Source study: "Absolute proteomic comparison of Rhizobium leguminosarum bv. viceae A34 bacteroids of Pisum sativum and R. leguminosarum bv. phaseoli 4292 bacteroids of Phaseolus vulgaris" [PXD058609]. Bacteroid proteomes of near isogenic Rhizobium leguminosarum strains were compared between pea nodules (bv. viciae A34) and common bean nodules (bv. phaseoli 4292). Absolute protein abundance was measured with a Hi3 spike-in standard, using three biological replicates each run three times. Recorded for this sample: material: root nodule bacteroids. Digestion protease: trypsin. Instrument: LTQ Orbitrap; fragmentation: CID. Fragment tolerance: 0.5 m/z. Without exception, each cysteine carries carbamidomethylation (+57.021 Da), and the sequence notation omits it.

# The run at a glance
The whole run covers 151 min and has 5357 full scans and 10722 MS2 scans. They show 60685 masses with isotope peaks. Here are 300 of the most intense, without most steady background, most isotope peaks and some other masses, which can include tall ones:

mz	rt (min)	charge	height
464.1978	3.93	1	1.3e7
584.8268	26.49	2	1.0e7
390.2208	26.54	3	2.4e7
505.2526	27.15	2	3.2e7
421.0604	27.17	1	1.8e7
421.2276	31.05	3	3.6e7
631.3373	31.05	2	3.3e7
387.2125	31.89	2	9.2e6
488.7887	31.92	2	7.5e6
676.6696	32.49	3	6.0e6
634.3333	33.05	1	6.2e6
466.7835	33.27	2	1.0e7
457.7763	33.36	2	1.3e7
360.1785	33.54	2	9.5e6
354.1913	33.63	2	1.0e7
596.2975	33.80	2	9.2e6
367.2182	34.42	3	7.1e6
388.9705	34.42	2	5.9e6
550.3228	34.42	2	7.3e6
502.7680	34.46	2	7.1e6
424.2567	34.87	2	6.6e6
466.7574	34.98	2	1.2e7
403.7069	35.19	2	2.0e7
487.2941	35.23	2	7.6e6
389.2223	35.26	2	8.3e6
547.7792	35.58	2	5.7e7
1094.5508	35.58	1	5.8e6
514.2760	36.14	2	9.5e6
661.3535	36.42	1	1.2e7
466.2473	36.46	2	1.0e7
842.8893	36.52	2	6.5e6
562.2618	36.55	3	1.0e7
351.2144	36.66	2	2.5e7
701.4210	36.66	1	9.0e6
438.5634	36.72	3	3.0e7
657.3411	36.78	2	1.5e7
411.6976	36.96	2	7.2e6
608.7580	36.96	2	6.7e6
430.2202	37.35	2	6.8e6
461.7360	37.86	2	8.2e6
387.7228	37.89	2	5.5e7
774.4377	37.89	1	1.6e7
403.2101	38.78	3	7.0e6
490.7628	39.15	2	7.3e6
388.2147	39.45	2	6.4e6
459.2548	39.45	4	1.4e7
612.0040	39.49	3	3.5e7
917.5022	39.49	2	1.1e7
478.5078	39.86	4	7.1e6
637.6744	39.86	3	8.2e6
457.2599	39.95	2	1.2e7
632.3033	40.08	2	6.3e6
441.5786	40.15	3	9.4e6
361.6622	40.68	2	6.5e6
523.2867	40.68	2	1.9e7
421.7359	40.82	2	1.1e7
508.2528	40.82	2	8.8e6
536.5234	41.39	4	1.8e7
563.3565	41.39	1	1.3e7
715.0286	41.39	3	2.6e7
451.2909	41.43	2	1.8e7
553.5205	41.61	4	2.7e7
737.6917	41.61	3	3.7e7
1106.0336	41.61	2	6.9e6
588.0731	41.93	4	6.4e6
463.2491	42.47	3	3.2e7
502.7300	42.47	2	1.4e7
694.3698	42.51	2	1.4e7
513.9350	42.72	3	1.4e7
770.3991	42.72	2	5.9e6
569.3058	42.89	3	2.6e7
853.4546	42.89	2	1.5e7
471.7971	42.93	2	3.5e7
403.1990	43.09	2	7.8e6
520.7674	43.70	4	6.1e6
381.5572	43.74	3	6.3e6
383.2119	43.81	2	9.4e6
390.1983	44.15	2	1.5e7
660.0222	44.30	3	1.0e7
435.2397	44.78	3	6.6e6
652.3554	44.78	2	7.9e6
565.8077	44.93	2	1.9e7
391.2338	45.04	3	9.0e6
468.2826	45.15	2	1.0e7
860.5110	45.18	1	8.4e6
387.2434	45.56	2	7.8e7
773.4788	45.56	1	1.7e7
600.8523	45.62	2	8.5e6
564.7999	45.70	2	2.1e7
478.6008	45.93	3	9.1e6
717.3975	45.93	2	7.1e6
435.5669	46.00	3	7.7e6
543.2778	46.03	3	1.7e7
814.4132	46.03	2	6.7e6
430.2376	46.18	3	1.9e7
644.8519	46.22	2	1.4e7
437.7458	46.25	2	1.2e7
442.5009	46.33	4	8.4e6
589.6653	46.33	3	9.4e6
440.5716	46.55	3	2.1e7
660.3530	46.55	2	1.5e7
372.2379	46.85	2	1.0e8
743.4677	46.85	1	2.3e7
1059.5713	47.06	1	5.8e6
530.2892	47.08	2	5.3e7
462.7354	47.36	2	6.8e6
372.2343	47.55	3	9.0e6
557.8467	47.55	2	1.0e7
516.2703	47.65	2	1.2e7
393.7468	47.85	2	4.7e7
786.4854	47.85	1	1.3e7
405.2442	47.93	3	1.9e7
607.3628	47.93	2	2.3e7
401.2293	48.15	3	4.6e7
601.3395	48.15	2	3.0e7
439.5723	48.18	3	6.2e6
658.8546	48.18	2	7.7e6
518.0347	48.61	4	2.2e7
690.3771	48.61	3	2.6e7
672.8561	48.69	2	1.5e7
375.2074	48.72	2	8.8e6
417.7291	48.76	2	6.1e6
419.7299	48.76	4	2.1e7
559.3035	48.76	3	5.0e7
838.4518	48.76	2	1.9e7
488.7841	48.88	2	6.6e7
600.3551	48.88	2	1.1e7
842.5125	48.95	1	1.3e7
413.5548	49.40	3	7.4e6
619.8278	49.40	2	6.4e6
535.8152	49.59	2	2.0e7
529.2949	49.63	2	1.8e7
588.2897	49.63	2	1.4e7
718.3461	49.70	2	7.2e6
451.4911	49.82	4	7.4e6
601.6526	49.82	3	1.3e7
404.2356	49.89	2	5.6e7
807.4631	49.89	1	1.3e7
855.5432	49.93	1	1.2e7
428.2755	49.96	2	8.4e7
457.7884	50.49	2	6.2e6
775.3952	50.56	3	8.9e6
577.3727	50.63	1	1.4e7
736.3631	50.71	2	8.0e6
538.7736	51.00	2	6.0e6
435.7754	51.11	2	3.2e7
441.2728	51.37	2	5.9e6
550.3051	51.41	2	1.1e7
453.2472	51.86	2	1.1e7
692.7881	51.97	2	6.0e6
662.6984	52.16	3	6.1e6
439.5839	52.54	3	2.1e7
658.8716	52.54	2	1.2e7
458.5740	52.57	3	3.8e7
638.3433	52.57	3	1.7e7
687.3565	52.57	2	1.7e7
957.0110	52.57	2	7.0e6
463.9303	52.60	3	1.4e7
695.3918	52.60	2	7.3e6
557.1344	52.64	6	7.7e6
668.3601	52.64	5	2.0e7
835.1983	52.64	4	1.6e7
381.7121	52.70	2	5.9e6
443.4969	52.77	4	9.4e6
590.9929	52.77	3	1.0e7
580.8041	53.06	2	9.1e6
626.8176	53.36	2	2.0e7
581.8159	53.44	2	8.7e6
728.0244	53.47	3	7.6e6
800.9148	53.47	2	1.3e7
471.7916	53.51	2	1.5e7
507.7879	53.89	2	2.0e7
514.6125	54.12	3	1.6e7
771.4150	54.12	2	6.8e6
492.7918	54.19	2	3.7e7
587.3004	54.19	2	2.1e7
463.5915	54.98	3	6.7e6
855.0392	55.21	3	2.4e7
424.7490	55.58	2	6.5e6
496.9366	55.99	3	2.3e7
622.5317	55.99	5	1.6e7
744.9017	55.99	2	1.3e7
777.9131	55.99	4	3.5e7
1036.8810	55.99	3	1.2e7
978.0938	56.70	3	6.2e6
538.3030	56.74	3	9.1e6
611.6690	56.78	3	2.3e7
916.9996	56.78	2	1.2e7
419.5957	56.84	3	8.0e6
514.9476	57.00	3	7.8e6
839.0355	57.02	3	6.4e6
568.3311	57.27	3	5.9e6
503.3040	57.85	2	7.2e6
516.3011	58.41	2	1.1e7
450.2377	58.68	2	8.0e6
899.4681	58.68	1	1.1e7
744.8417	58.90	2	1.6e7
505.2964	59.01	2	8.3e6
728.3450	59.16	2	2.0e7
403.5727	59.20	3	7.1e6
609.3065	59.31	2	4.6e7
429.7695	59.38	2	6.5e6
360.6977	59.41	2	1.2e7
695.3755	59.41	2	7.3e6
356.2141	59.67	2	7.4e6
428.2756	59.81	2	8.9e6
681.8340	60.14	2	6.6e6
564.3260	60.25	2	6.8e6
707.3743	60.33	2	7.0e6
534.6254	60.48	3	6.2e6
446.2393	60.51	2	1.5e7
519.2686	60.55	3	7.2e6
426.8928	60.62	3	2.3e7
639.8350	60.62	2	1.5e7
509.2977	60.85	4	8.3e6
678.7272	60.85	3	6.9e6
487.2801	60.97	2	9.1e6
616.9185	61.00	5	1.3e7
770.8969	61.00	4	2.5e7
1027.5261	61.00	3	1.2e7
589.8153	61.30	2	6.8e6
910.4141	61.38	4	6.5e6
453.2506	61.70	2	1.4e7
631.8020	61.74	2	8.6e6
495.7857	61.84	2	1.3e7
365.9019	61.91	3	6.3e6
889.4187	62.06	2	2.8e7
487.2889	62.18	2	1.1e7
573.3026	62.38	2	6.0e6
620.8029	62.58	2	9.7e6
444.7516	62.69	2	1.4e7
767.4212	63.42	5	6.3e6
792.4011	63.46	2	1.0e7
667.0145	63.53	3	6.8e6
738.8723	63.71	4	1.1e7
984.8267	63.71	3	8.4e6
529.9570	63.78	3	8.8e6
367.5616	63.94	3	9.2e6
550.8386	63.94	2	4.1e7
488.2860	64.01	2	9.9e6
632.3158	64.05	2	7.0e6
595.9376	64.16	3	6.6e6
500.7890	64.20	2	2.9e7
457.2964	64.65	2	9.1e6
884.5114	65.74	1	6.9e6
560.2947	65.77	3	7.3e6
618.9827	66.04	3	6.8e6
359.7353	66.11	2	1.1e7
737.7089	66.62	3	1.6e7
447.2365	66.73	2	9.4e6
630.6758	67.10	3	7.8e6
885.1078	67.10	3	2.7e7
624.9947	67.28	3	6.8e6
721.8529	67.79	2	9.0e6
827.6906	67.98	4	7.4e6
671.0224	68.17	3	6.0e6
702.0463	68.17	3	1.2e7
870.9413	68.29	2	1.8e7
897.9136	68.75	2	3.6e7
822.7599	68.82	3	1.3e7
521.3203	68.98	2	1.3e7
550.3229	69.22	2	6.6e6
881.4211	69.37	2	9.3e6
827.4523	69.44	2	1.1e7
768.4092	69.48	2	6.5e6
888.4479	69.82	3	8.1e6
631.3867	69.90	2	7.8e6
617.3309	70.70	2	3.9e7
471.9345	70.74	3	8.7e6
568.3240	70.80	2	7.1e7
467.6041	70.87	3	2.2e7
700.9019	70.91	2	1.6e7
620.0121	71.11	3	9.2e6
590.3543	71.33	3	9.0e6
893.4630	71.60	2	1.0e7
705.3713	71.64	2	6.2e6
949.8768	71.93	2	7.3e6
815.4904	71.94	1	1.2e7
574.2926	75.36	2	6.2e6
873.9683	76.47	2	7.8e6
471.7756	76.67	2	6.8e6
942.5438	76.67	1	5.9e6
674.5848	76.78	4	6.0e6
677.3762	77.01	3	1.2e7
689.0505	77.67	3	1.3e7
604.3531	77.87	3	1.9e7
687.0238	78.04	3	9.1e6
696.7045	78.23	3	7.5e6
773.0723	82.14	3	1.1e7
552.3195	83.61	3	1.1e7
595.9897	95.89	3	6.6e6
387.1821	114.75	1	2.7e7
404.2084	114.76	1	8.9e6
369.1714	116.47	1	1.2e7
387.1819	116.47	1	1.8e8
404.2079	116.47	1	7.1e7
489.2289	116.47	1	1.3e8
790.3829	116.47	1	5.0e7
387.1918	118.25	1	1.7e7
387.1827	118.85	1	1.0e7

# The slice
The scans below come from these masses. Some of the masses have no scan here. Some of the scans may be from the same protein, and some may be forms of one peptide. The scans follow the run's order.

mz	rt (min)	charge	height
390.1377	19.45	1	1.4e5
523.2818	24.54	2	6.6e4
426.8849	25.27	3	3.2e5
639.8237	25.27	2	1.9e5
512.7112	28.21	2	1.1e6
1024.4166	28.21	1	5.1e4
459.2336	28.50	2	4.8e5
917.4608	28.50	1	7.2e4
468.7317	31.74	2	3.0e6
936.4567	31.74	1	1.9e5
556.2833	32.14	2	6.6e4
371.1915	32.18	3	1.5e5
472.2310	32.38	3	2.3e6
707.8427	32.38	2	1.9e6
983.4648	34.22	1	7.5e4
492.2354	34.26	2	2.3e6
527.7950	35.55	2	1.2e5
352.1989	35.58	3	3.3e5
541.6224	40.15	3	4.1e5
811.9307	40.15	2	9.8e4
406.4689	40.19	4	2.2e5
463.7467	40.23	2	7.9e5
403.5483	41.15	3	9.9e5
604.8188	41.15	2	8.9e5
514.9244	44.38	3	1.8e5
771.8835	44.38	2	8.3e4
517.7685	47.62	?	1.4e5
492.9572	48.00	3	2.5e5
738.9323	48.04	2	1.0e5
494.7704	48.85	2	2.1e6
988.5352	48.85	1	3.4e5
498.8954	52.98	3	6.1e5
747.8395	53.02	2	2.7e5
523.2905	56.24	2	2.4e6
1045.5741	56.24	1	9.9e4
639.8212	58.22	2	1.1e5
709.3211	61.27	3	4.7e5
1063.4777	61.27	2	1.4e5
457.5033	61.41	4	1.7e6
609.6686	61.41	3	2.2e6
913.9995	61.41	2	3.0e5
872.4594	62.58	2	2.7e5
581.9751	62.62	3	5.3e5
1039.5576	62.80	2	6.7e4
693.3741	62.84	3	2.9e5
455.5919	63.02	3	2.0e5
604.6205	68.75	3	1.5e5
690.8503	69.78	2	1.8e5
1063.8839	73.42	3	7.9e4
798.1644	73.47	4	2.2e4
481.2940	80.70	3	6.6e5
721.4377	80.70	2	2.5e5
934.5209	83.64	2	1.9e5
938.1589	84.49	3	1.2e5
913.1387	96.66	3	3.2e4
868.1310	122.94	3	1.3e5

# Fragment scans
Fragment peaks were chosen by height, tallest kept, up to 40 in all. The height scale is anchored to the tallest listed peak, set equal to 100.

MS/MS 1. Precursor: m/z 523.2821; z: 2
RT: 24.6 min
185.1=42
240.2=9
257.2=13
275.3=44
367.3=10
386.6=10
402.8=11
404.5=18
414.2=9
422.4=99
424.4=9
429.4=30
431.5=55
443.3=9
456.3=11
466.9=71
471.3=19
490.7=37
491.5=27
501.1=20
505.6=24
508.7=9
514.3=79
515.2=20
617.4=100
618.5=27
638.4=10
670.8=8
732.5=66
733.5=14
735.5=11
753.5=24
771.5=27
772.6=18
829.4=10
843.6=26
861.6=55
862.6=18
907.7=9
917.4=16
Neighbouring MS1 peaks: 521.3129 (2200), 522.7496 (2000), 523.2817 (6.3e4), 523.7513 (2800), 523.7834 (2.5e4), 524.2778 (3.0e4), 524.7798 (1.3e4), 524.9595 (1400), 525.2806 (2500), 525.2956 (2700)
Leading candidate: LAEDGGVEKK
Match confidence: 0.90
Other candidates: none in contention
Source protein: Glucose-6-phosphate isomerase (pgi, A0A4V2IIN0)
Identified fragments: {"b2": 185.1, "y2": 275.3, "y3": 404.5, "b4": 429.4, "y8++": 431.5, "y9++": 466.9, "prec-H2O++": 514.3, "y6": 617.4, "y6 13C": 618.5, "y7": 732.5, "y7 13C": 733.5, "b8-H2O": 753.5, "b8": 771.5, "y8": 861.6, "y8 13C": 862.6}

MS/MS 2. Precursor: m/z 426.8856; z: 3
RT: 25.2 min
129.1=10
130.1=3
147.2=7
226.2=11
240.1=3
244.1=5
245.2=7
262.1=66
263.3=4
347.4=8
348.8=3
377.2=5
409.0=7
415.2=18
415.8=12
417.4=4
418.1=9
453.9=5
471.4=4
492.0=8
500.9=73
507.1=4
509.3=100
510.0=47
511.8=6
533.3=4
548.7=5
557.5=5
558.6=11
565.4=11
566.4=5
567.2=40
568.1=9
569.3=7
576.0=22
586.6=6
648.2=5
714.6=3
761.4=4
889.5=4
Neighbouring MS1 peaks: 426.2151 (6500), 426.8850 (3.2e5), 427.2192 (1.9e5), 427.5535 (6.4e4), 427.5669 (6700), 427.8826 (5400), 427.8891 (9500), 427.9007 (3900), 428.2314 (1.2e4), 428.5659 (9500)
Leading candidate: KQLTDKGMDDK
Match confidence: 0.99
Other candidates: none in contention
Source protein: Glucose-6-phosphate isomerase (pgi, A0A4V2IIN0)
Identified fragments: {"b2++ or y1-H2O": 129.1, "y1": 147.2, "y2-NH3": 245.2, "y2": 262.1, "y6++": 347.4, "y3": 377.2, "b4": 471.4, "b9++": 509.3, "y9++": 511.8, "y5": 565.4, "y5 13C": 566.4, "b10++": 567.2, "y10++": 576.0, "b5": 586.6, "b6": 714.6}

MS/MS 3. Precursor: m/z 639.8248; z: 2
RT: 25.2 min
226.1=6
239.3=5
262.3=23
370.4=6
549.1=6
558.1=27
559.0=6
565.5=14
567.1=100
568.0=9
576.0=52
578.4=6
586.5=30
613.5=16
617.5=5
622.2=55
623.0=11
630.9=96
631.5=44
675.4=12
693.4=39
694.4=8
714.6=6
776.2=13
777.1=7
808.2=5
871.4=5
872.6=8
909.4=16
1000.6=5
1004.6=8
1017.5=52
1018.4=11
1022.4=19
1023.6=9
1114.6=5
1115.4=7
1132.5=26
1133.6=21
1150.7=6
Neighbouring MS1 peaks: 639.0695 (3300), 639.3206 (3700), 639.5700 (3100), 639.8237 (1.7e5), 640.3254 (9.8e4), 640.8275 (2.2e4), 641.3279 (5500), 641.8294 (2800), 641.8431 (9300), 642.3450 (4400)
The same neutral mass as scan 2, at another charge and at about the same time. Shared peaks include scan 2's b5, b6, y2, y5 and y10++.
Leading candidate: KQLTDKGMDDK
Match confidence: 0.99
Other candidates: none in contention
Source protein: Glucose-6-phosphate isomerase (pgi, A0A4V2IIN0)
Identified fragments: {"b2-H2O": 239.3, "y2": 262.3, "b3": 370.4, "y5": 565.5, "b10++ or y10-H2O++": 567.1, "y10++": 576.0, "b5": 586.5, "prec-H2O++": 630.9, "y6-H2O": 675.4, "y6": 693.4, "y6 13C": 694.4, "b6": 714.6, "y7": 808.2, "y8": 909.4, "b9-NH3": 1000.6, "y9-H2O": 1004.6, "b9": 1017.5, "b9 13C": 1018.4, "y9": 1022.4, "y9 13C": 1023.6, "b10-H2O": 1114.6, "b10-NH3": 1115.4, "b10": 1132.5, "b10 13C": 1133.6, "y10": 1150.7}

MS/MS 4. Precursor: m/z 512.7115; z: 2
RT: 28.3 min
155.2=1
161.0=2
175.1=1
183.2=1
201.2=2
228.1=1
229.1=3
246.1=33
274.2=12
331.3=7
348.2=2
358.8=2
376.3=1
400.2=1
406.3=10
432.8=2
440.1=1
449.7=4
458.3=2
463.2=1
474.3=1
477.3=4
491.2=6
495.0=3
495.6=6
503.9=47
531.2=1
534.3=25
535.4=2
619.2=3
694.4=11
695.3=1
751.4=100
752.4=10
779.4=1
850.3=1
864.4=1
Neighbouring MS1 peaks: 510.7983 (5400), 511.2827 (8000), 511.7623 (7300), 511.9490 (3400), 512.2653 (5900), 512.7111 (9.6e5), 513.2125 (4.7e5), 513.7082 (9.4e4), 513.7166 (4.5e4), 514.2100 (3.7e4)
Leading candidate: CIGCGACAR
Match confidence: 0.99
Other candidates: none in contention
Source protein: Ferredoxin III (GGE66_006882, A0A7W9ZZU3)
Identified fragments: {"y2-NH3": 229.1, "y2 or a2": 246.1, "b2": 274.2, "b3": 331.3, "y3": 406.3, "y8++": 432.8, "y4": 477.3, "b4": 491.2, "prec-H2O++": 503.9, "y5": 534.3, "y5 13C": 535.4, "b6": 619.2, "y6": 694.4, "y6 13C": 695.3, "y7": 751.4, "y7 13C": 752.4, "b7": 779.4}

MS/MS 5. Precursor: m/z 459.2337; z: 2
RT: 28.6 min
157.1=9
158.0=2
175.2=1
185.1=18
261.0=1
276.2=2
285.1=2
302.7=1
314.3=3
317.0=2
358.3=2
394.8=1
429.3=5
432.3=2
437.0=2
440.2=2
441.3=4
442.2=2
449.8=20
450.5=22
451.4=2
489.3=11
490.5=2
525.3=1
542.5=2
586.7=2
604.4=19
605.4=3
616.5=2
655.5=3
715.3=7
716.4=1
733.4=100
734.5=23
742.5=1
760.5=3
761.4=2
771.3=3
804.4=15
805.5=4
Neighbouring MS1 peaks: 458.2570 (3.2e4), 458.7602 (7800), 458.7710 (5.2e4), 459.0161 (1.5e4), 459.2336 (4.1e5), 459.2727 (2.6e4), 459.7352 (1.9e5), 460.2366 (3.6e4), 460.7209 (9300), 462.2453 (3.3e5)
Against scan 1, this peptide measures about 128.10 Da lighter. Recurring here: scan 1's b2, b4 and b8. Shifted by that mass: scan 1's y3 to 276.2 (y2 here), y6 to 489.3 (y5 here), y7 to 604.4 (y6 here), y8 to 733.4 (y7 here).
Leading candidate: LAEDGGVEK
Match confidence: 0.99
Other candidates: none in contention
Source protein: Glucose-6-phosphate isomerase (pgi, A0A4V2IIN0)
Identified fragments: {"a2": 157.1, "b2": 185.1, "y2": 276.2, "b3": 314.3, "b4": 429.3, "prec-H2O++": 450.5, "y5": 489.3, "y5 13C": 490.5, "y6": 604.4, "y6 13C": 605.4, "y7-H2O": 715.3, "y7": 733.4, "y7 13C": 734.5, "b8": 771.3, "y8": 804.4, "y8 13C": 805.5}

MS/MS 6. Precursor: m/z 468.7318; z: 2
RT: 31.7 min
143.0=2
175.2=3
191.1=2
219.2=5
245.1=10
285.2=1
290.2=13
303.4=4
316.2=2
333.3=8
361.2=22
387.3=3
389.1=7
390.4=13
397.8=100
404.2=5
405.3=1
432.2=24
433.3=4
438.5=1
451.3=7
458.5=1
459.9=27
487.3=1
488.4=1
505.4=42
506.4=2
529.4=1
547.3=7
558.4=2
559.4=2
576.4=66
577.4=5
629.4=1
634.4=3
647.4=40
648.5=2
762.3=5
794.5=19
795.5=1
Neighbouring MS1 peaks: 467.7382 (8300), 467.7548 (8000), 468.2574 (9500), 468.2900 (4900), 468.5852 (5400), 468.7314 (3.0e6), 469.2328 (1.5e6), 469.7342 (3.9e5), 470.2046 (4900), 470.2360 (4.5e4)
Leading candidate: AAFAADSQR
Match confidence: 0.99
Other candidates: none in contention
Source protein: Glucose-6-phosphate isomerase (pgi, A0A4V2IIN0)
Identified fragments: {"y1": 175.2, "b3": 290.2, "y2": 303.4, "a4": 333.3, "b4": 361.2, "y3": 390.4, "y7++": 397.8, "a5": 404.2, "b5": 432.2, "prec-H2O++": 459.9, "y4": 505.4, "y4 13C": 506.4, "b6": 547.3, "y5-H2O": 558.4, "y5": 576.4, "y5 13C": 577.4, "b7": 634.4, "y6": 647.4, "y6 13C": 648.5, "b8": 762.3, "y7": 794.5, "y7 13C": 795.5}

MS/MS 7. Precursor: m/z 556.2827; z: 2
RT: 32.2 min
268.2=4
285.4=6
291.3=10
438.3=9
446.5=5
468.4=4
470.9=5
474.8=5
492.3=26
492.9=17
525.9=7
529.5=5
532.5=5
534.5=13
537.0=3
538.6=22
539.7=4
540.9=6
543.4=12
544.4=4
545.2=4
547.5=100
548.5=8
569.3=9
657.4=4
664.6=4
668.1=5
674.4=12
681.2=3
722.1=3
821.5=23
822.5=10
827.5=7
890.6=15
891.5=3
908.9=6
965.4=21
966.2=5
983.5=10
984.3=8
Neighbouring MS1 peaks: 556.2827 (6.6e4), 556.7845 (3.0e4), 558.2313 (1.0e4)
Leading candidate: KREEMFSGK
Match confidence: 0.99
Other candidates: none in contention
Source protein: Glucose-6-phosphate isomerase (pgi, A0A4V2IIN0)
Identified fragments: {"b2-NH3": 268.2, "y3": 291.3, "y4": 438.3, "y8++": 492.3, "b4": 543.4, "b4 13C": 544.4, "prec-H2O++": 547.5, "y5": 569.3, "b5-NH3": 657.4, "b5": 674.4, "b6": 821.5, "b6 13C": 822.5, "y7": 827.5, "b7-H2O": 890.6, "b8": 965.4, "y8": 983.5}

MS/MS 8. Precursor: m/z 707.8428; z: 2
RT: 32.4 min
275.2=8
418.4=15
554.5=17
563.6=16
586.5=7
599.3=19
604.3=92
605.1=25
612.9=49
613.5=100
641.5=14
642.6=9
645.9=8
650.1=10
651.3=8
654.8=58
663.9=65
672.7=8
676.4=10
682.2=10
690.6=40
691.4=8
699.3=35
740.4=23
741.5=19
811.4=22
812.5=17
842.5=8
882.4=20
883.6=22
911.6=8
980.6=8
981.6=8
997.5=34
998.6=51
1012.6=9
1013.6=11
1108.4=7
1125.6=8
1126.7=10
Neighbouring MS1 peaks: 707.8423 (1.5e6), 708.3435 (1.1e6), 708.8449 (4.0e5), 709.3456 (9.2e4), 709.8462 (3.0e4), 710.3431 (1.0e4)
Leading candidate: NCQTHVAADKVTA
Match confidence: 0.99
Other candidates: none in contention
Source protein: Ferredoxin III (GGE66_006882, A0A7W9ZZU3)
Identified fragments: {"b2": 275.2, "y4": 418.4, "b10++": 563.6, "y6-H2O": 586.5, "y6": 604.3, "b11++": 612.9, "b5": 641.5, "prec-H2O++": 699.3, "b6": 740.4, "b7": 811.4, "b8": 882.4, "y9": 911.6, "b9": 997.5, "y10": 1012.6, "b10-NH3": 1108.4, "b10": 1125.6}

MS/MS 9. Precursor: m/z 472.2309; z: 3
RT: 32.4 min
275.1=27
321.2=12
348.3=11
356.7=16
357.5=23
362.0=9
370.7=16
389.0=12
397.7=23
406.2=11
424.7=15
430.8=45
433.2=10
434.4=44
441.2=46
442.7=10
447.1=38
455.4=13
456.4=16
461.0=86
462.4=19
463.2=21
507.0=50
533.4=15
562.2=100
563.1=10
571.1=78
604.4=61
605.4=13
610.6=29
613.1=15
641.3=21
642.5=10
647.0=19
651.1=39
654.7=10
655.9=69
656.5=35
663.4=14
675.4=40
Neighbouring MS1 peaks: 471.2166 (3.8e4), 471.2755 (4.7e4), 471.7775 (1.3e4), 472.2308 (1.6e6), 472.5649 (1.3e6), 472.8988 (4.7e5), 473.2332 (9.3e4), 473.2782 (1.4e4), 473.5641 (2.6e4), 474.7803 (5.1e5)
The same neutral mass as scan 8, in a different charge state and at about the same time. Recurring here: scan 8's b2, b5, b11++ and y6.
Leading candidate: NCQTHVAADKVTA
Match confidence: 0.99
Other candidates: none in contention
Source protein: Ferredoxin III (GGE66_006882, A0A7W9ZZU3)
Identified fragments: {"b2": 275.1, "b5++": 321.2, "b6++": 370.7, "b7++": 406.2, "y12+++": 434.4, "y9++": 456.4, "y10++": 507.0, "y5": 533.4, "y11++": 571.1, "y6": 604.4, "y6 13C": 605.4, "b11++": 613.1, "b5": 641.3, "b5 13C": 642.5, "y12++": 651.1, "b12++": 663.4, "y7": 675.4}

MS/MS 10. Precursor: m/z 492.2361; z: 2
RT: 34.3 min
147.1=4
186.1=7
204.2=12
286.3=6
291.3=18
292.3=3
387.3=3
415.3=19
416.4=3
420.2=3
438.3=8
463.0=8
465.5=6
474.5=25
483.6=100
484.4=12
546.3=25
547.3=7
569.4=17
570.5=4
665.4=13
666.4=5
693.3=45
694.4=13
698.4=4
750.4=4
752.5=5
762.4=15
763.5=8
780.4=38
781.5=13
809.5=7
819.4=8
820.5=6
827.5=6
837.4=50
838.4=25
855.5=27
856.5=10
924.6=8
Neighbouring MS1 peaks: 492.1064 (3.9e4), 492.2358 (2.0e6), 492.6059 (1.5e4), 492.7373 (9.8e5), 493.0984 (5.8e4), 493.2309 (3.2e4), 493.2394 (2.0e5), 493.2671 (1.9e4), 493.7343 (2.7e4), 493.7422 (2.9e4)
Against scan 7, this peptide measures about 128.09 Da lighter. The peaks in common include scan 7's y3, y4, y5 and y7. Moved by the same mass: scan 7's b4 to 415.3 (b3 here), b5 to 546.3 (b4 here), b6 to 693.3 (b5 here), b8 to 837.4 (b7 here).
Leading candidate: REEMFSGK
Match confidence: 0.99
Other candidates: none in contention
Source protein: Glucose-6-phosphate isomerase (pgi, A0A4V2IIN0)
Identified fragments: {"y1": 147.1, "y2-H2O": 186.1, "y2": 204.2, "b2": 286.3, "y3": 291.3, "a3": 387.3, "b3": 415.3, "b3 13C": 416.4, "y4-H2O": 420.2, "y4": 438.3, "prec-H2O++": 483.6, "b4": 546.3, "b4 13C": 547.3, "y5": 569.4, "y5 13C": 570.5, "a5": 665.4, "b5": 693.3, "b5 13C": 694.4, "y6": 698.4, "a6": 752.5, "b6-H2O": 762.4, "b6": 780.4, "b6 13C": 781.5, "b7-H2O": 819.4, "y7": 827.5, "b7": 837.4, "b7 13C": 838.4}

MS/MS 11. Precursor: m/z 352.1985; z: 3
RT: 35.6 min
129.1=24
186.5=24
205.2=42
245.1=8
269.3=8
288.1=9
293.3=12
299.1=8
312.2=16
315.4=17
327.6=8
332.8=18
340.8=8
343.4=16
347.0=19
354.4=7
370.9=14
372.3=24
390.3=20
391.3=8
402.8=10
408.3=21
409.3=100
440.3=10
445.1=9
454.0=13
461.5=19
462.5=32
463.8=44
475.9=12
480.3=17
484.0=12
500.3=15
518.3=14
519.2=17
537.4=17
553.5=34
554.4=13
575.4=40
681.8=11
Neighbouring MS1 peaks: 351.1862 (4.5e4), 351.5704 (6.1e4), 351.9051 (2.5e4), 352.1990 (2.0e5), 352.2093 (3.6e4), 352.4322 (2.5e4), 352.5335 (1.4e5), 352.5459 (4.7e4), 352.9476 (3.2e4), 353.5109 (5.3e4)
Leading candidate: KADFIAPHR
Match confidence: 0.99
Other candidates: none in contention
Source protein: Glucose-6-phosphate isomerase (pgi, A0A4V2IIN0)
Identified fragments: {"y3++": 205.2, "b5++": 288.1, "y2": 312.2, "y6++": 370.9, "b7++": 372.3, "y3": 409.3, "b4": 462.5, "y8++": 463.8, "y4": 480.3, "b5": 575.4}

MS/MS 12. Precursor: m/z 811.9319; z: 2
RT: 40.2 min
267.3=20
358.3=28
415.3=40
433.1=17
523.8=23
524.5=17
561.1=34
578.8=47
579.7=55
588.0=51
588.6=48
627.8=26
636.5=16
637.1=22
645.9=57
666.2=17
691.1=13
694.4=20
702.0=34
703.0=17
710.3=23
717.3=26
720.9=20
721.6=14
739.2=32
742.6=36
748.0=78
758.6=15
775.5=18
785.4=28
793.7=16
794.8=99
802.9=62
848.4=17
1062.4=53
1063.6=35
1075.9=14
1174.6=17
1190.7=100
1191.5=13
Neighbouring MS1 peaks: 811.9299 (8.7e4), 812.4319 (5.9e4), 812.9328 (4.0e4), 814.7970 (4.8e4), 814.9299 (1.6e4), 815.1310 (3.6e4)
Leading candidate: FADDVRSGTLKGATGK
Match confidence: 0.99
Other candidates: none in contention
Source protein: Glucose-6-phosphate isomerase (pgi, A0A4V2IIN0)
Identified fragments: {"y5": 433.1, "y6": 561.1, "y12++": 588.0, "y13-H2O++": 636.5, "b14++": 710.3, "y8": 775.5, "prec-H2O++": 802.9, "b8": 848.4, "b10": 1062.4, "b10 13C": 1063.6, "y12": 1174.6, "b11": 1190.7}

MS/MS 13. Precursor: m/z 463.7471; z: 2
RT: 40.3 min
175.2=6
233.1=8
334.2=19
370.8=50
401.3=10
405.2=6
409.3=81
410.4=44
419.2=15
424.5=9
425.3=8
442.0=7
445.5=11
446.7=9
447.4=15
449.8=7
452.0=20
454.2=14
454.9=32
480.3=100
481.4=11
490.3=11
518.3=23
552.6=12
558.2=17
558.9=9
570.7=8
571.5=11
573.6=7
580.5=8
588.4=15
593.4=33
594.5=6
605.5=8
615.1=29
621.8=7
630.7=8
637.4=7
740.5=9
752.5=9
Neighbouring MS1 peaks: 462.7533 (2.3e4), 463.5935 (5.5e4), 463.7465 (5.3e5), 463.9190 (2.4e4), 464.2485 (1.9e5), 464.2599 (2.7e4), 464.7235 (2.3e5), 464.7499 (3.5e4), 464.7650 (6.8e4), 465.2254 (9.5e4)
Relative to scan 11, this peptide measures about 128.09 Da lighter. The peaks in common include scan 11's y3, y4 and y6++. Moved by the same mass: scan 11's b4 to 334.2 (b3 here), b5 to 447.4 (b4 here).
Leading candidate: ADFIAPHR
Match confidence: 0.99
Other candidates: none in contention
Source protein: Glucose-6-phosphate isomerase (pgi, A0A4V2IIN0)
Identified fragments: {"y1": 175.2, "b3": 334.2, "y6++": 370.8, "y3": 409.3, "b4": 447.4, "prec-H2O++": 454.9, "y4": 480.3, "y4 13C": 481.4, "a5": 490.3, "b5": 518.3, "y5": 593.4, "y5 13C": 594.5, "y6": 740.5, "b7": 752.5}

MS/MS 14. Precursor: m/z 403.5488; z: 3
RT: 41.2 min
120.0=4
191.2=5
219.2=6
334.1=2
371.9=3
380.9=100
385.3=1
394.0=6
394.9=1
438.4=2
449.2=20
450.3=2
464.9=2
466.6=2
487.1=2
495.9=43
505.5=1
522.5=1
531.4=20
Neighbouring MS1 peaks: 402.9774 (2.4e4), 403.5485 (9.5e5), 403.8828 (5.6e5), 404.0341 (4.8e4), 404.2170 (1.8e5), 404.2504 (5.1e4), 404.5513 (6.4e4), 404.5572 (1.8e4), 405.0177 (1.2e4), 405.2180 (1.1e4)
Leading candidate: FADDVRSGTLK
Match confidence: 0.99
Other candidates: none in contention
Source protein: Glucose-6-phosphate isomerase (pgi, A0A4V2IIN0)
Identified fragments: {"a2": 191.2, "b2": 219.2, "y7-H2O++": 371.9, "y7++": 380.9, "y8++": 438.4, "b4": 449.2, "b4 13C": 450.3, "y9++": 495.9, "y10++": 531.4}

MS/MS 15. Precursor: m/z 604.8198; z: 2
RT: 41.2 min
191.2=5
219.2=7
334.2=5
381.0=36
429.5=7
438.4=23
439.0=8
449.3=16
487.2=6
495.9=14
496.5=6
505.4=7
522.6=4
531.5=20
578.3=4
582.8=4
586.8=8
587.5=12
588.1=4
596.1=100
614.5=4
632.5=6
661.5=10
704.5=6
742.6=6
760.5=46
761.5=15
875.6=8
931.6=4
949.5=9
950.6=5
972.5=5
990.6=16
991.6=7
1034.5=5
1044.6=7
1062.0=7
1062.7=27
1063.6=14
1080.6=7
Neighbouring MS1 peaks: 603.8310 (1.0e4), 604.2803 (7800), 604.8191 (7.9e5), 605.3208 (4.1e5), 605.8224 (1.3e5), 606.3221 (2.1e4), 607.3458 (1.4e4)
Same neutral mass as scan 14, at another charge and at about the same time. The peaks in common include scan 14's b2, b4, y7++, y8++, y9++ and y10++.
Leading candidate: FADDVRSGTLK
Match confidence: 0.99
Other candidates: none in contention
Source protein: Glucose-6-phosphate isomerase (pgi, A0A4V2IIN0)
Identified fragments: {"a2": 191.2, "b2": 219.2, "b3": 334.2, "y7++": 381.0, "y8++": 438.4, "b4": 449.3, "y9++": 495.9, "y5": 505.4, "y10++": 531.5, "prec-H2O++": 596.1, "y6": 661.5, "b6": 704.5, "y7-H2O": 742.6, "y7": 760.5, "y7 13C": 761.5, "y8": 875.6, "b9-H2O": 931.6, "b9": 949.5, "b9 13C": 950.6, "y9-H2O": 972.5, "y9": 990.6, "y9 13C": 991.6, "a10": 1034.5, "b10": 1062.7, "b10 13C": 1063.6}

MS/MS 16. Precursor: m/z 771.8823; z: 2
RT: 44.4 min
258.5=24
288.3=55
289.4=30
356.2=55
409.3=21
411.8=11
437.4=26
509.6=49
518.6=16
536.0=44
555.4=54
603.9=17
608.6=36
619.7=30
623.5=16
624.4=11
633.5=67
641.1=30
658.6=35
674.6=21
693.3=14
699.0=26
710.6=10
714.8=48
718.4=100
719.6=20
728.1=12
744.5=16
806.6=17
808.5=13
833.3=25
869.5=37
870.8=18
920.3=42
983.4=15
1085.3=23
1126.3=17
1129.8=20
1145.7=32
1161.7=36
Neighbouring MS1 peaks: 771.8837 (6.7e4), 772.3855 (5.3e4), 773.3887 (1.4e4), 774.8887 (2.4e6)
Leading candidate: ALDVHSSDPAFQQK
Match confidence: 0.90
Other candidates: none in contention
Source protein: Alpha-1,4 glucan phosphorylase (A4U53_05100, A0A179BHZ2)
Identified fragments: {"b5": 536.0, "b13++": 699.0, "y6": 718.4, "y6 13C": 719.6, "y7": 833.3, "y8": 920.3, "y10-H2O": 1126.3}

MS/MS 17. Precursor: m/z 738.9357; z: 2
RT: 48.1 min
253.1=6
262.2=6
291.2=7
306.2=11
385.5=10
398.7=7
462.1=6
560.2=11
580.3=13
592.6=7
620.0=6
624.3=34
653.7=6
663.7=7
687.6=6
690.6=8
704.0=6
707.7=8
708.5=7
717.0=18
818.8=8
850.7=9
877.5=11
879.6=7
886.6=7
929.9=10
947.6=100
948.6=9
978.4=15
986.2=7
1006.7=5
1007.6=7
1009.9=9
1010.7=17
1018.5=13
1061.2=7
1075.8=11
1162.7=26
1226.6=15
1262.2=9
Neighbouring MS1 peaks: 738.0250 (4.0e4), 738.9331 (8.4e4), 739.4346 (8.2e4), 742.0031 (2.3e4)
Leading candidate: NTVSKPIIPSPAPR
Match confidence: 0.90
Other candidates: none in contention
Source protein: Alpha-1,4 glucan phosphorylase (A4U53_05100, A0A179BHZ2)
Identified fragments: {"y6": 624.3, "y8": 850.7, "y9": 947.6, "y9 13C": 948.6, "y10": 1075.8, "y11": 1162.7}

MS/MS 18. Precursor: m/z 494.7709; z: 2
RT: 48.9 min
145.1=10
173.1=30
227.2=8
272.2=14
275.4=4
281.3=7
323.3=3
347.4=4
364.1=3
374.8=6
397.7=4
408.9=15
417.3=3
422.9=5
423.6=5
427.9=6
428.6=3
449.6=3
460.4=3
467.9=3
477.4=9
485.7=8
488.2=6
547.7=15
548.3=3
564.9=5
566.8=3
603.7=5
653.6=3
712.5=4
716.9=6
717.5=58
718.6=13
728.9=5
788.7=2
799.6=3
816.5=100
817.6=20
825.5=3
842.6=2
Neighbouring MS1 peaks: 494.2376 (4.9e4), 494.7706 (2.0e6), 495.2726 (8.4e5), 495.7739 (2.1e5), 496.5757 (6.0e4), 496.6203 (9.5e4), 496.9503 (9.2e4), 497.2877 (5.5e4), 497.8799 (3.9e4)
Leading candidate: TAVNDDILK
Match confidence: 0.99
Other candidates: none in contention
Source protein: Glucose-6-phosphate isomerase (pgi, A0A4V2IIN0)
Identified fragments: {"a2": 145.1, "b2": 173.1, "b3": 272.2, "y7++": 408.9, "prec-H2O++": 485.7, "y4": 488.2, "y6": 717.5, "y6 13C": 718.6, "y7": 816.5, "y7 13C": 817.6, "b8-NH3": 825.5, "b8": 842.6}

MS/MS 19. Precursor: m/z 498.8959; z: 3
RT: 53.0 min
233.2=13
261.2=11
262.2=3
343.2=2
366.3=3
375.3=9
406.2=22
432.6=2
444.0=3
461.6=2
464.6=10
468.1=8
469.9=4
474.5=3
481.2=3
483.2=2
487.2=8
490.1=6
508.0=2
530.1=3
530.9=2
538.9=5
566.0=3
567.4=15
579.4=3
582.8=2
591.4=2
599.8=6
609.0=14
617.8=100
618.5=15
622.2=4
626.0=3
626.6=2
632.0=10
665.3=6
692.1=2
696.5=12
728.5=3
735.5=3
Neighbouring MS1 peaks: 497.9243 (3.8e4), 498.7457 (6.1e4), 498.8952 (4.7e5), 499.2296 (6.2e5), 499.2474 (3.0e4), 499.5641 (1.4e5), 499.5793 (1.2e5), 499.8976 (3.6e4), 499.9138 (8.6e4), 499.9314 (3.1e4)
Leading candidate: FLTGPDDASFCHK
Match confidence: 0.99
Other candidates: none in contention
Source protein: DUF1737 domain-containing protein (EHI47_10700, A0A444I495)
Identified fragments: {"a2": 233.2, "b2": 261.2, "y6++": 375.3, "y7++": 432.6, "y9++": 538.9, "y10++": 567.4, "y11-H2O++": 609.0, "y11++": 617.8}

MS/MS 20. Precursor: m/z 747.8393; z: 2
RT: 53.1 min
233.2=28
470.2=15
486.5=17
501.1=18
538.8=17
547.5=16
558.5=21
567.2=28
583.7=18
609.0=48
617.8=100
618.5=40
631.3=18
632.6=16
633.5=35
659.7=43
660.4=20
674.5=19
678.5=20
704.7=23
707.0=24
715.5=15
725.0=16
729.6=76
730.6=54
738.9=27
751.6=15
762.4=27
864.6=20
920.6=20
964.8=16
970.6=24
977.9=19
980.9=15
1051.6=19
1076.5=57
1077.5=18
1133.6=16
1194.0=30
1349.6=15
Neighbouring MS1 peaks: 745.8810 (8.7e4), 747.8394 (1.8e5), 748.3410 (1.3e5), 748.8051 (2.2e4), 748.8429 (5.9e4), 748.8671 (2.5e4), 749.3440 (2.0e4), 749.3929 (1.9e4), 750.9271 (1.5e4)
The same neutral mass as scan 19, at another charge and at about the same time. Shared peaks include scan 19's y9++, y10++ and y11++.
Leading candidate: FLTGPDDASFCHK
Match confidence: 0.99
Other candidates: none in contention
Source protein: DUF1737 domain-containing protein (EHI47_10700, A0A444I495)
Identified fragments: {"a2": 233.2, "y9++": 538.8, "y10-H2O++": 558.5, "y10++": 567.2, "y11-H2O++": 609.0, "y11++": 617.8, "b6": 631.3, "y5-H2O": 660.4, "y12++": 674.5, "y5": 678.5, "prec-H2O++": 738.9, "y7": 864.6, "b10": 1051.6, "y9": 1076.5, "y9 13C": 1077.5, "y10": 1133.6}

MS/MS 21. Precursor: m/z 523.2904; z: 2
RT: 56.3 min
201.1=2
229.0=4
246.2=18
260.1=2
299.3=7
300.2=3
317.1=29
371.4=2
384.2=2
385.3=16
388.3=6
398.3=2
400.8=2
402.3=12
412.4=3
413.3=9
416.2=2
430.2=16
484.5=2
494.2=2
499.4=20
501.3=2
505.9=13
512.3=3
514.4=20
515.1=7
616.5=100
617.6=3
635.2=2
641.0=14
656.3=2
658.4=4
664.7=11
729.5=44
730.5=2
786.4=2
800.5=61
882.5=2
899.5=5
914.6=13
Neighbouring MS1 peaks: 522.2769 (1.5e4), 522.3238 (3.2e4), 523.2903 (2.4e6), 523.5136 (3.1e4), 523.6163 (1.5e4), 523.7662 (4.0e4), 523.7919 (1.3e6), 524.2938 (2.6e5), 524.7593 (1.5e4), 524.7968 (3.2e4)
Leading candidate: MNAIVEQLK
Match confidence: 0.99
Other candidates: none in contention
Source protein: Glucose-6-phosphate isomerase (pgi, A0A4V2IIN0)
Identified fragments: {"b2-NH3": 229.0, "b2": 246.2, "b3-H2O": 299.3, "b3": 317.1, "y3": 388.3, "a4": 402.3, "b4-NH3": 413.3, "b4": 430.2, "y4-H2O": 499.4, "b5-NH3": 512.3, "prec-H2O++": 514.4, "y5": 616.5, "y5 13C": 617.6, "b6": 658.4, "y6": 729.5, "y6 13C": 730.5, "b7": 786.4, "y7": 800.5, "b8-NH3": 882.5, "b8": 899.5, "y8": 914.6}

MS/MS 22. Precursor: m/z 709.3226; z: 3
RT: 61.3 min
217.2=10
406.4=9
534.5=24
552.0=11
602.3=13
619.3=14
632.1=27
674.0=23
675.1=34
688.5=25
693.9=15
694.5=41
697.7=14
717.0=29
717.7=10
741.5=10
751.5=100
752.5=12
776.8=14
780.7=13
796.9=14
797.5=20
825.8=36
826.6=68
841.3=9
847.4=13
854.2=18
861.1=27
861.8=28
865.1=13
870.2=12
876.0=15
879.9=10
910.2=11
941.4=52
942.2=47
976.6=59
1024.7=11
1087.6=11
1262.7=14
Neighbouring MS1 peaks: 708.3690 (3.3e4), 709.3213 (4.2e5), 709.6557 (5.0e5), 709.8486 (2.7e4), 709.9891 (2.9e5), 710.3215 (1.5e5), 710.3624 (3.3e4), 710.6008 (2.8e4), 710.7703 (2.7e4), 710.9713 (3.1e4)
Against scan 4, this peptide measures about 1101.54 Da heavier. The peaks in common include scan 4's y3, y5, y6 and y7.
Leading candidate: MIMVVDEAGRCIGCGACAR
Match confidence: 0.99
Other candidates: none in contention
Source protein: Ferredoxin III (GGE66_006882, A0A7W9ZZU3)
Identified fragments: {"a2": 217.2, "y3": 406.4, "y5": 534.5, "b10++": 552.0, "y11++": 619.3, "b11++": 632.1, "b12++": 688.5, "y6": 694.5, "b13++": 717.0, "y7": 751.5, "y7 13C": 752.5, "b14++": 796.9, "b15++": 825.8, "y15++": 826.6, "y8-NH3": 847.4, "b16++": 861.1, "y16++": 876.0, "b18++": 976.6, "y9": 1024.7, "b11": 1262.7}

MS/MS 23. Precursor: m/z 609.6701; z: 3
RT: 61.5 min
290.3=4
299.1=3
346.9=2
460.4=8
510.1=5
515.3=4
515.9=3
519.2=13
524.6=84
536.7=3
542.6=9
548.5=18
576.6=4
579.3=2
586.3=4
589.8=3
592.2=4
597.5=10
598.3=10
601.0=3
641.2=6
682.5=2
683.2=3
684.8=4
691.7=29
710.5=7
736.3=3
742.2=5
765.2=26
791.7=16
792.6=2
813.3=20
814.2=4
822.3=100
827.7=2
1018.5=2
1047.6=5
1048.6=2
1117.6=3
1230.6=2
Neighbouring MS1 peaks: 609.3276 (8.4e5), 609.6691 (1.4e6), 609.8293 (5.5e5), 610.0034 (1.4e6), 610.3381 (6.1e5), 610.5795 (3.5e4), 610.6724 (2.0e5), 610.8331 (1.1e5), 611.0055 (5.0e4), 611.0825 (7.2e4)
Leading candidate: AINFTEDRAVLHTALR
Match confidence: 0.99
Other candidates: none in contention
Source protein: Glucose-6-phosphate isomerase (pgi, A0A4V2IIN0)
Identified fragments: {"y4": 460.4, "y9++": 519.2, "y14-H2O+++": 542.6, "y14+++": 548.5, "y10++": 576.6, "y15+++": 586.3, "y5": 597.5, "y11++": 641.2, "b12++": 684.8, "y12++": 691.7, "y6": 710.5, "y13++": 765.2, "y7-H2O or b7": 791.7, "y14-H2O++": 813.3, "y14++": 822.3, "b9": 1018.5, "b10": 1117.6, "b11": 1230.6}

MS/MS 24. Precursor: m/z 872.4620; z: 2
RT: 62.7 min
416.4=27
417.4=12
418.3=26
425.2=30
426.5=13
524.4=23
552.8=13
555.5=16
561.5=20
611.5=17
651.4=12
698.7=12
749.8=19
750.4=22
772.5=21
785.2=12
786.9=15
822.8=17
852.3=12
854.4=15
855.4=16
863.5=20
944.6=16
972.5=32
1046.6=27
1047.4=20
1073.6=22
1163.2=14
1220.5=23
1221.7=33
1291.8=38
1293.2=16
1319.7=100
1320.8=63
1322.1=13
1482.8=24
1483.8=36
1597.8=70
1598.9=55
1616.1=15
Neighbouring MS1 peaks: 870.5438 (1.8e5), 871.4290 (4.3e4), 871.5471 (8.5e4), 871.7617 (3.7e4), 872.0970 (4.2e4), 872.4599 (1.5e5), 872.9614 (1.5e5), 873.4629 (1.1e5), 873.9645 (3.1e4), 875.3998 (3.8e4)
Leading candidate: VFTGNRPSITFVYDK
Match confidence: 0.99
Other candidates: none in contention
Source protein: Glucose-6-phosphate isomerase (pgi, A0A4V2IIN0)
Identified fragments: {"y3": 425.2, "y4": 524.4, "y6 or b7": 772.5, "prec-H2O++": 863.5, "y8": 972.5, "b10": 1073.6, "b11": 1220.5, "b12": 1319.7, "b12 13C": 1320.8, "b13": 1482.8, "b14": 1597.8, "b14 13C": 1598.9}

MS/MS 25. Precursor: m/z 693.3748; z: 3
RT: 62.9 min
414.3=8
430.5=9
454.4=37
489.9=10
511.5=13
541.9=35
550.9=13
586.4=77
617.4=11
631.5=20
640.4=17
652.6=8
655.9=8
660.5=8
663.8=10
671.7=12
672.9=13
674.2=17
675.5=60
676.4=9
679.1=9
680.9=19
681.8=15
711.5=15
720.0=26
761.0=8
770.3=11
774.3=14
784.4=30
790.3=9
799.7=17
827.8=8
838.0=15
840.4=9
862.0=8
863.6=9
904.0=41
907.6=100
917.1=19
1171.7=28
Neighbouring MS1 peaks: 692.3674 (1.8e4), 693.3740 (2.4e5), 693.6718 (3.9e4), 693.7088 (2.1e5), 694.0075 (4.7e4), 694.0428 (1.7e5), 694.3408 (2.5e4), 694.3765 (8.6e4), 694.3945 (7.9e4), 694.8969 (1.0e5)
Leading candidate: RIEAFPEVSAAPVAEPAAPR
Match confidence: 0.90
Other candidates: none in contention
Source protein: PDZ domain-containing protein (ELI19_14750, A0ABD7PV76)
Identified fragments: {"y4": 414.3, "y9++": 454.4, "y10++": 489.9, "y5": 511.5, "b10-H2O++": 541.9, "b10++": 550.9, "b11++": 586.4, "b5": 617.4, "y6": 640.4, "b13-H2O++": 675.5, "y7": 711.5, "b14++": 720.0, "b15++": 784.4, "y17++": 840.4, "b18++": 904.0, "y9": 907.6, "b11": 1171.7}

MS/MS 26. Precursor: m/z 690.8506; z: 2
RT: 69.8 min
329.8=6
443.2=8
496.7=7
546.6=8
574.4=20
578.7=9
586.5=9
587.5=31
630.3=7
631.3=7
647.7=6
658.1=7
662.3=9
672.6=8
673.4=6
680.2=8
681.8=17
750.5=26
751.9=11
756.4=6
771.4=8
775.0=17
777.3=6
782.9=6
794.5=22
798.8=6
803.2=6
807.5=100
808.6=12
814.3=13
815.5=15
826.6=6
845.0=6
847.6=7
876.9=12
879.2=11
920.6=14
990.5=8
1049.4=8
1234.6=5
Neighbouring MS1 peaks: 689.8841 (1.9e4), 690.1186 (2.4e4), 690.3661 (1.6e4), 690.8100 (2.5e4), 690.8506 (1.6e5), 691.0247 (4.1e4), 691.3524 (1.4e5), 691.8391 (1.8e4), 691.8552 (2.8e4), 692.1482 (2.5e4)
Leading candidate: MAEEIGYPVMLK
Match confidence: 0.99
Other candidates: none in contention
Source protein: Pyruvate carboxylase (DLJ82_2886, A0A2Z4YIQ1)
Identified fragments: {"b4-H2O": 443.2, "b5": 574.4, "y5": 587.5, "prec-H2O++": 681.8, "y6": 750.5, "b7": 794.5, "y7": 807.5, "y7 13C": 808.6, "y8": 920.6, "b9": 990.5, "b11": 1234.6}

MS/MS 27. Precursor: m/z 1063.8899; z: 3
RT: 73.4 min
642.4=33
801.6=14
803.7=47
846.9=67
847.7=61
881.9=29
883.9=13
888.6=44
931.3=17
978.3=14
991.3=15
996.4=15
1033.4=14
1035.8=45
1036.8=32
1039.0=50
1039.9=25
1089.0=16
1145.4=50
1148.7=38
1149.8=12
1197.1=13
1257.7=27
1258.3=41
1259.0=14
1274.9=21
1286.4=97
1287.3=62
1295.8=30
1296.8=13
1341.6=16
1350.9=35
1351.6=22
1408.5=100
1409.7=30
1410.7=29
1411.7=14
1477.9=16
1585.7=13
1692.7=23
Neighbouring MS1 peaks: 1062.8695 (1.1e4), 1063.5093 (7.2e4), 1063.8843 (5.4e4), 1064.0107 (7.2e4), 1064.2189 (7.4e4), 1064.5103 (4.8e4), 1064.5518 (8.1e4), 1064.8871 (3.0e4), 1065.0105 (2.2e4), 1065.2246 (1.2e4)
Leading candidate: AFGVDEGPGALVSEVRPGSPAANAGIQPGDVVR
Match confidence: 0.99
Other candidates: none in contention
Source protein: PDZ domain-containing protein (ELI19_14750, A0ABD7PV76)
Identified fragments: {"y6": 642.4, "y17++": 803.7, "y18++": 881.9, "y19++": 931.3, "y31+++": 991.3, "b11-H2O": 996.4, "b22++": 1033.4, "y21++": 1039.0, "y22++": 1089.0, "y23++": 1145.4, "y26++": 1257.7, "b27++": 1274.9, "y27++": 1286.4, "y28-H2O++": 1341.6, "y28++": 1350.9, "b29++": 1351.6, "y29++": 1408.5}

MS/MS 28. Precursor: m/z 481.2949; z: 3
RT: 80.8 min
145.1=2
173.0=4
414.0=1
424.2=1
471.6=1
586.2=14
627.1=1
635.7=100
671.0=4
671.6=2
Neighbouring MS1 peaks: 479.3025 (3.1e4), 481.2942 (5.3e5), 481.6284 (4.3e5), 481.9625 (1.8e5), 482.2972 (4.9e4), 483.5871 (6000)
Leading candidate: TAVNDDILKLLVK
Match confidence: 0.90
Other candidates: none in contention
Source protein: Glucose-6-phosphate isomerase (pgi, A0A4V2IIN0)
Identified fragments: {"a2": 145.1, "b2": 173.0, "y10++": 586.2, "y11++": 635.7, "y12++": 671.0}

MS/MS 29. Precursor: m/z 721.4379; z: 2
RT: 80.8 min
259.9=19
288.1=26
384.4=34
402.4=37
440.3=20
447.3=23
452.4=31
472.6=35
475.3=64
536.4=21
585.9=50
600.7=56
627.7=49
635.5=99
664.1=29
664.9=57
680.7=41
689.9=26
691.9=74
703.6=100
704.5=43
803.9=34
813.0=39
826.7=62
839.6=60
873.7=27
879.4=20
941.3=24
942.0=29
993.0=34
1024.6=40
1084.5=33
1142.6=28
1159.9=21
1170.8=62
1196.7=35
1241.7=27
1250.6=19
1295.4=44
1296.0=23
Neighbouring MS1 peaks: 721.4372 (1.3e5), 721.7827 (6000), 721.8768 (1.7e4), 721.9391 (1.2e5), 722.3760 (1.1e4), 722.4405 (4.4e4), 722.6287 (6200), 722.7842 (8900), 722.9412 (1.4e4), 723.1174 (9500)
Against scan 18, this peptide measures about 453.33 Da heavier. Shifted by that mass, divided by the ion's charge: scan 18's b8 to 1296.0 (b12 here), y4 to 942.0 (y8 here), y6 to 1170.8 (y10 here), y7++ to 635.5 (y11++ here).
Leading candidate: TAVNDDILKLLVK
Match confidence: 0.99
Other candidates: none in contention
Source protein: Glucose-6-phosphate isomerase (pgi, A0A4V2IIN0)
Identified fragments: {"y4": 472.6, "y10++": 585.9, "y5": 600.7, "y11++": 635.5, "y7": 826.7, "y8": 942.0, "y10": 1170.8, "b11": 1196.7, "b12": 1296.0}

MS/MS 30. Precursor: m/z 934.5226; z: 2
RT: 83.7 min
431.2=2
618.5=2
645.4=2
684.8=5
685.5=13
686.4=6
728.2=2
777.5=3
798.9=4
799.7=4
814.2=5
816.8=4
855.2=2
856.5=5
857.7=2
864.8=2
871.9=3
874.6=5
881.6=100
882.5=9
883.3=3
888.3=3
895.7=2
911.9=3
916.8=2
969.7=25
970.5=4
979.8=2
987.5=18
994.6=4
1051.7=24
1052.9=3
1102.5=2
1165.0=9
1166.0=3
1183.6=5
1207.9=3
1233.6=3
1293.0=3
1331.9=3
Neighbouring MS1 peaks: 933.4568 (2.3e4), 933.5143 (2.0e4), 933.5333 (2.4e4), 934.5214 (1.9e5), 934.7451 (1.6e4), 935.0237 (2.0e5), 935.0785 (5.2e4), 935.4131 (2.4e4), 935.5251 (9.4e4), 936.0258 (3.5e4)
Leading candidate: IAGTVDFIGIPVPNAVER
Match confidence: 0.90
Other candidates: none in contention
Source protein: Beta-ketoacyl-ACP synthase (ELI19_11815, A0ABD7PSH7)
Identified fragments: {"y6": 685.5, "y15++": 814.2, "b9-H2O": 856.5, "b9-H2O 13C": 857.7, "b9": 874.6, "y8": 881.6, "y8 13C": 882.5, "b10-H2O": 969.7, "b10-H2O 13C": 970.5, "b10": 987.5, "y9": 994.6, "y10": 1051.7, "b12": 1183.6}

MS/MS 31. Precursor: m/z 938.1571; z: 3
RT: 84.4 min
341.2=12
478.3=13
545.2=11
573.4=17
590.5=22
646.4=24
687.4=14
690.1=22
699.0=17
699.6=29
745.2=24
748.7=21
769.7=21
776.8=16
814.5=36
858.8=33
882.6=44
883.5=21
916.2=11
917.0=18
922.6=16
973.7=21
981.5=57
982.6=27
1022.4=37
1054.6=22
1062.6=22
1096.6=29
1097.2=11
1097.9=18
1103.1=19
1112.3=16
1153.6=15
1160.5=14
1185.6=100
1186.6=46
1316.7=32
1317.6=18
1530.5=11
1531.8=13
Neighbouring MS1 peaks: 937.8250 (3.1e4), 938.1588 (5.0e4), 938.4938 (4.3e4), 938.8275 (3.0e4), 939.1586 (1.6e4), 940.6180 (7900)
Leading candidate: none found

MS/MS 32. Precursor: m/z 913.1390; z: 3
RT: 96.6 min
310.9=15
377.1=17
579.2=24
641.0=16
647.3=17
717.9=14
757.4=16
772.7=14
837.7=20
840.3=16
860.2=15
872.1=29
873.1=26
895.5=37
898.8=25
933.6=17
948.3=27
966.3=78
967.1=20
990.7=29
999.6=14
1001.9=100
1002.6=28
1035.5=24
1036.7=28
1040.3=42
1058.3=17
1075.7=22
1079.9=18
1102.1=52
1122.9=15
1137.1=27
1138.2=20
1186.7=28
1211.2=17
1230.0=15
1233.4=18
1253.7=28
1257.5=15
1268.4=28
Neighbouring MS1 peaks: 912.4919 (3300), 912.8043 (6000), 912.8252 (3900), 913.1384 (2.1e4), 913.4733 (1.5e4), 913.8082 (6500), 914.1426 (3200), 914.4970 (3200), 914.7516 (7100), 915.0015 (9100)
Leading candidate: unidentified

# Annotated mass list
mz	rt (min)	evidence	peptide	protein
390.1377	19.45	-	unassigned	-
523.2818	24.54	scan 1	LAEDGGVEKK	pgi
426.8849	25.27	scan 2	KQLTDKGMDDK	pgi
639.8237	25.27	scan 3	KQLTDKGMDDK	pgi
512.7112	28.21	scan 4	CIGCGACAR	Ferredoxin III (A0A7W9ZZU3)
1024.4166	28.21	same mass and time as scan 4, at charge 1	CIGCGACAR	Ferredoxin III (A0A7W9ZZU3)
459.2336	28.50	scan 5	LAEDGGVEK	pgi
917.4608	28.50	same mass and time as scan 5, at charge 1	LAEDGGVEK	pgi
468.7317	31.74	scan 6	AAFAADSQR	pgi
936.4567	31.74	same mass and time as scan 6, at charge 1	AAFAADSQR	pgi
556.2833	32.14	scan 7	KREEMFSGK	pgi
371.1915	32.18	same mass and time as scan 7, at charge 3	KREEMFSGK	pgi
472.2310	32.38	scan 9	NCQTHVAADKVTA	Ferredoxin III (A0A7W9ZZU3)
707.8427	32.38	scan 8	NCQTHVAADKVTA	Ferredoxin III (A0A7W9ZZU3)
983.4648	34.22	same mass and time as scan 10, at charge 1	REEMFSGK	pgi
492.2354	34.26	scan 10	REEMFSGK	pgi
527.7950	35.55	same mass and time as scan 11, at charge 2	KADFIAPHR	pgi
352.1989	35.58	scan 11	KADFIAPHR	pgi
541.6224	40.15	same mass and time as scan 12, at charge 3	FADDVRSGTLKGATGK	pgi
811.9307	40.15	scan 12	FADDVRSGTLKGATGK	pgi
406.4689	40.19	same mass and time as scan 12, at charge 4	FADDVRSGTLKGATGK	pgi
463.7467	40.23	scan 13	ADFIAPHR	pgi
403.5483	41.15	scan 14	FADDVRSGTLK	pgi
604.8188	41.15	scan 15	FADDVRSGTLK	pgi
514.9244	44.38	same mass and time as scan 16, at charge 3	ALDVHSSDPAFQQK	Alpha-1,4 glucan phosphorylase (A0A179BHZ2)
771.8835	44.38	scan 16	ALDVHSSDPAFQQK	Alpha-1,4 glucan phosphorylase (A0A179BHZ2)
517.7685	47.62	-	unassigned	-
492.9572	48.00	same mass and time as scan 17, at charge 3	NTVSKPIIPSPAPR	Alpha-1,4 glucan phosphorylase (A0A179BHZ2)
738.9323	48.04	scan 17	NTVSKPIIPSPAPR	Alpha-1,4 glucan phosphorylase (A0A179BHZ2)
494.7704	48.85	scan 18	TAVNDDILK	pgi
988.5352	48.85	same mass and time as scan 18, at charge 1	TAVNDDILK	pgi
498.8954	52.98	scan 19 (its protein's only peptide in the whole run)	FLTGPDDASFCHK	DUF1737 domain-containing protein (A0A444I495) (rests on one peptide)
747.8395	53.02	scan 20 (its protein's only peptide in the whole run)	FLTGPDDASFCHK	DUF1737 domain-containing protein (A0A444I495) (rests on one peptide)
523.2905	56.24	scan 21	MNAIVEQLK	pgi
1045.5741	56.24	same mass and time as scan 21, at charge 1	MNAIVEQLK	pgi
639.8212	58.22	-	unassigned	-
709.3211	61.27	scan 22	MIMVVDEAGRCIGCGACAR	Ferredoxin III (A0A7W9ZZU3)
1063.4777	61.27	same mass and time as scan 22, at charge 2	MIMVVDEAGRCIGCGACAR	Ferredoxin III (A0A7W9ZZU3)
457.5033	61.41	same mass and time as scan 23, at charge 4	AINFTEDRAVLHTALR	pgi
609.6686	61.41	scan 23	AINFTEDRAVLHTALR	pgi
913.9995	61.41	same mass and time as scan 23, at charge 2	AINFTEDRAVLHTALR	pgi
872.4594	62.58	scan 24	VFTGNRPSITFVYDK	pgi
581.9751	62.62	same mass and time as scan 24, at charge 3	VFTGNRPSITFVYDK	pgi
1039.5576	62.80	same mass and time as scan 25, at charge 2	RIEAFPEVSAAPVAEPAAPR	PDZ domain-containing protein (A0ABD7PV76)
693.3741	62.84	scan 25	RIEAFPEVSAAPVAEPAAPR	PDZ domain-containing protein (A0ABD7PV76)
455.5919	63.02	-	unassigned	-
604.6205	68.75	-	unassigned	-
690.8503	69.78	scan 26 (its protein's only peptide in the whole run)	MAEEIGYPVMLK	Pyruvate carboxylase (A0A2Z4YIQ1) (rests on one peptide)
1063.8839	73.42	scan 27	AFGVDEGPGALVSEVRPGSPAANAGIQPGDVVR	PDZ domain-containing protein (A0ABD7PV76)
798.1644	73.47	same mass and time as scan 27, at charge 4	AFGVDEGPGALVSEVRPGSPAANAGIQPGDVVR	PDZ domain-containing protein (A0ABD7PV76)
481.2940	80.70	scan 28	TAVNDDILKLLVK	pgi
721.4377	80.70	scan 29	TAVNDDILKLLVK	pgi
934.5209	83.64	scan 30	IAGTVDFIGIPVPNAVER	Beta-ketoacyl-ACP synthase (A0ABD7PSH7)
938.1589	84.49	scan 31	unassigned	-
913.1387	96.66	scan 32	unassigned	-
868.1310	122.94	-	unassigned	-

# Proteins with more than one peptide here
- Scans 1, 2, 3, 5, 6, 7, 10, 11, 12, 13, 14, 15, 18, 21, 23, 24, 28 and 29: 15 peptides of Glucose-6-phosphate isomerase (pgi, A0A4V2IIN0). These scans cover residues 1-9, 22-30, 48-94, 122-137 and 434-468 of its 541 residues.
- Scans 4, 8, 9 and 22: 3 peptides of Ferredoxin III (GGE66_006882, A0A7W9ZZU3). These scans cover residues 70-88 and 93-105 of its 105 residues.
- Scans 16 and 17: 2 peptides of Alpha-1,4 glucan phosphorylase (A4U53_05100, A0A179BHZ2). These scans cover residues 2-15 and 512-525 of its 820 residues.
- Scans 25 and 27: 2 peptides of PDZ domain-containing protein (ELI19_14750, A0ABD7PV76). These scans cover residues 274-306 and 342-361 of its 451 residues.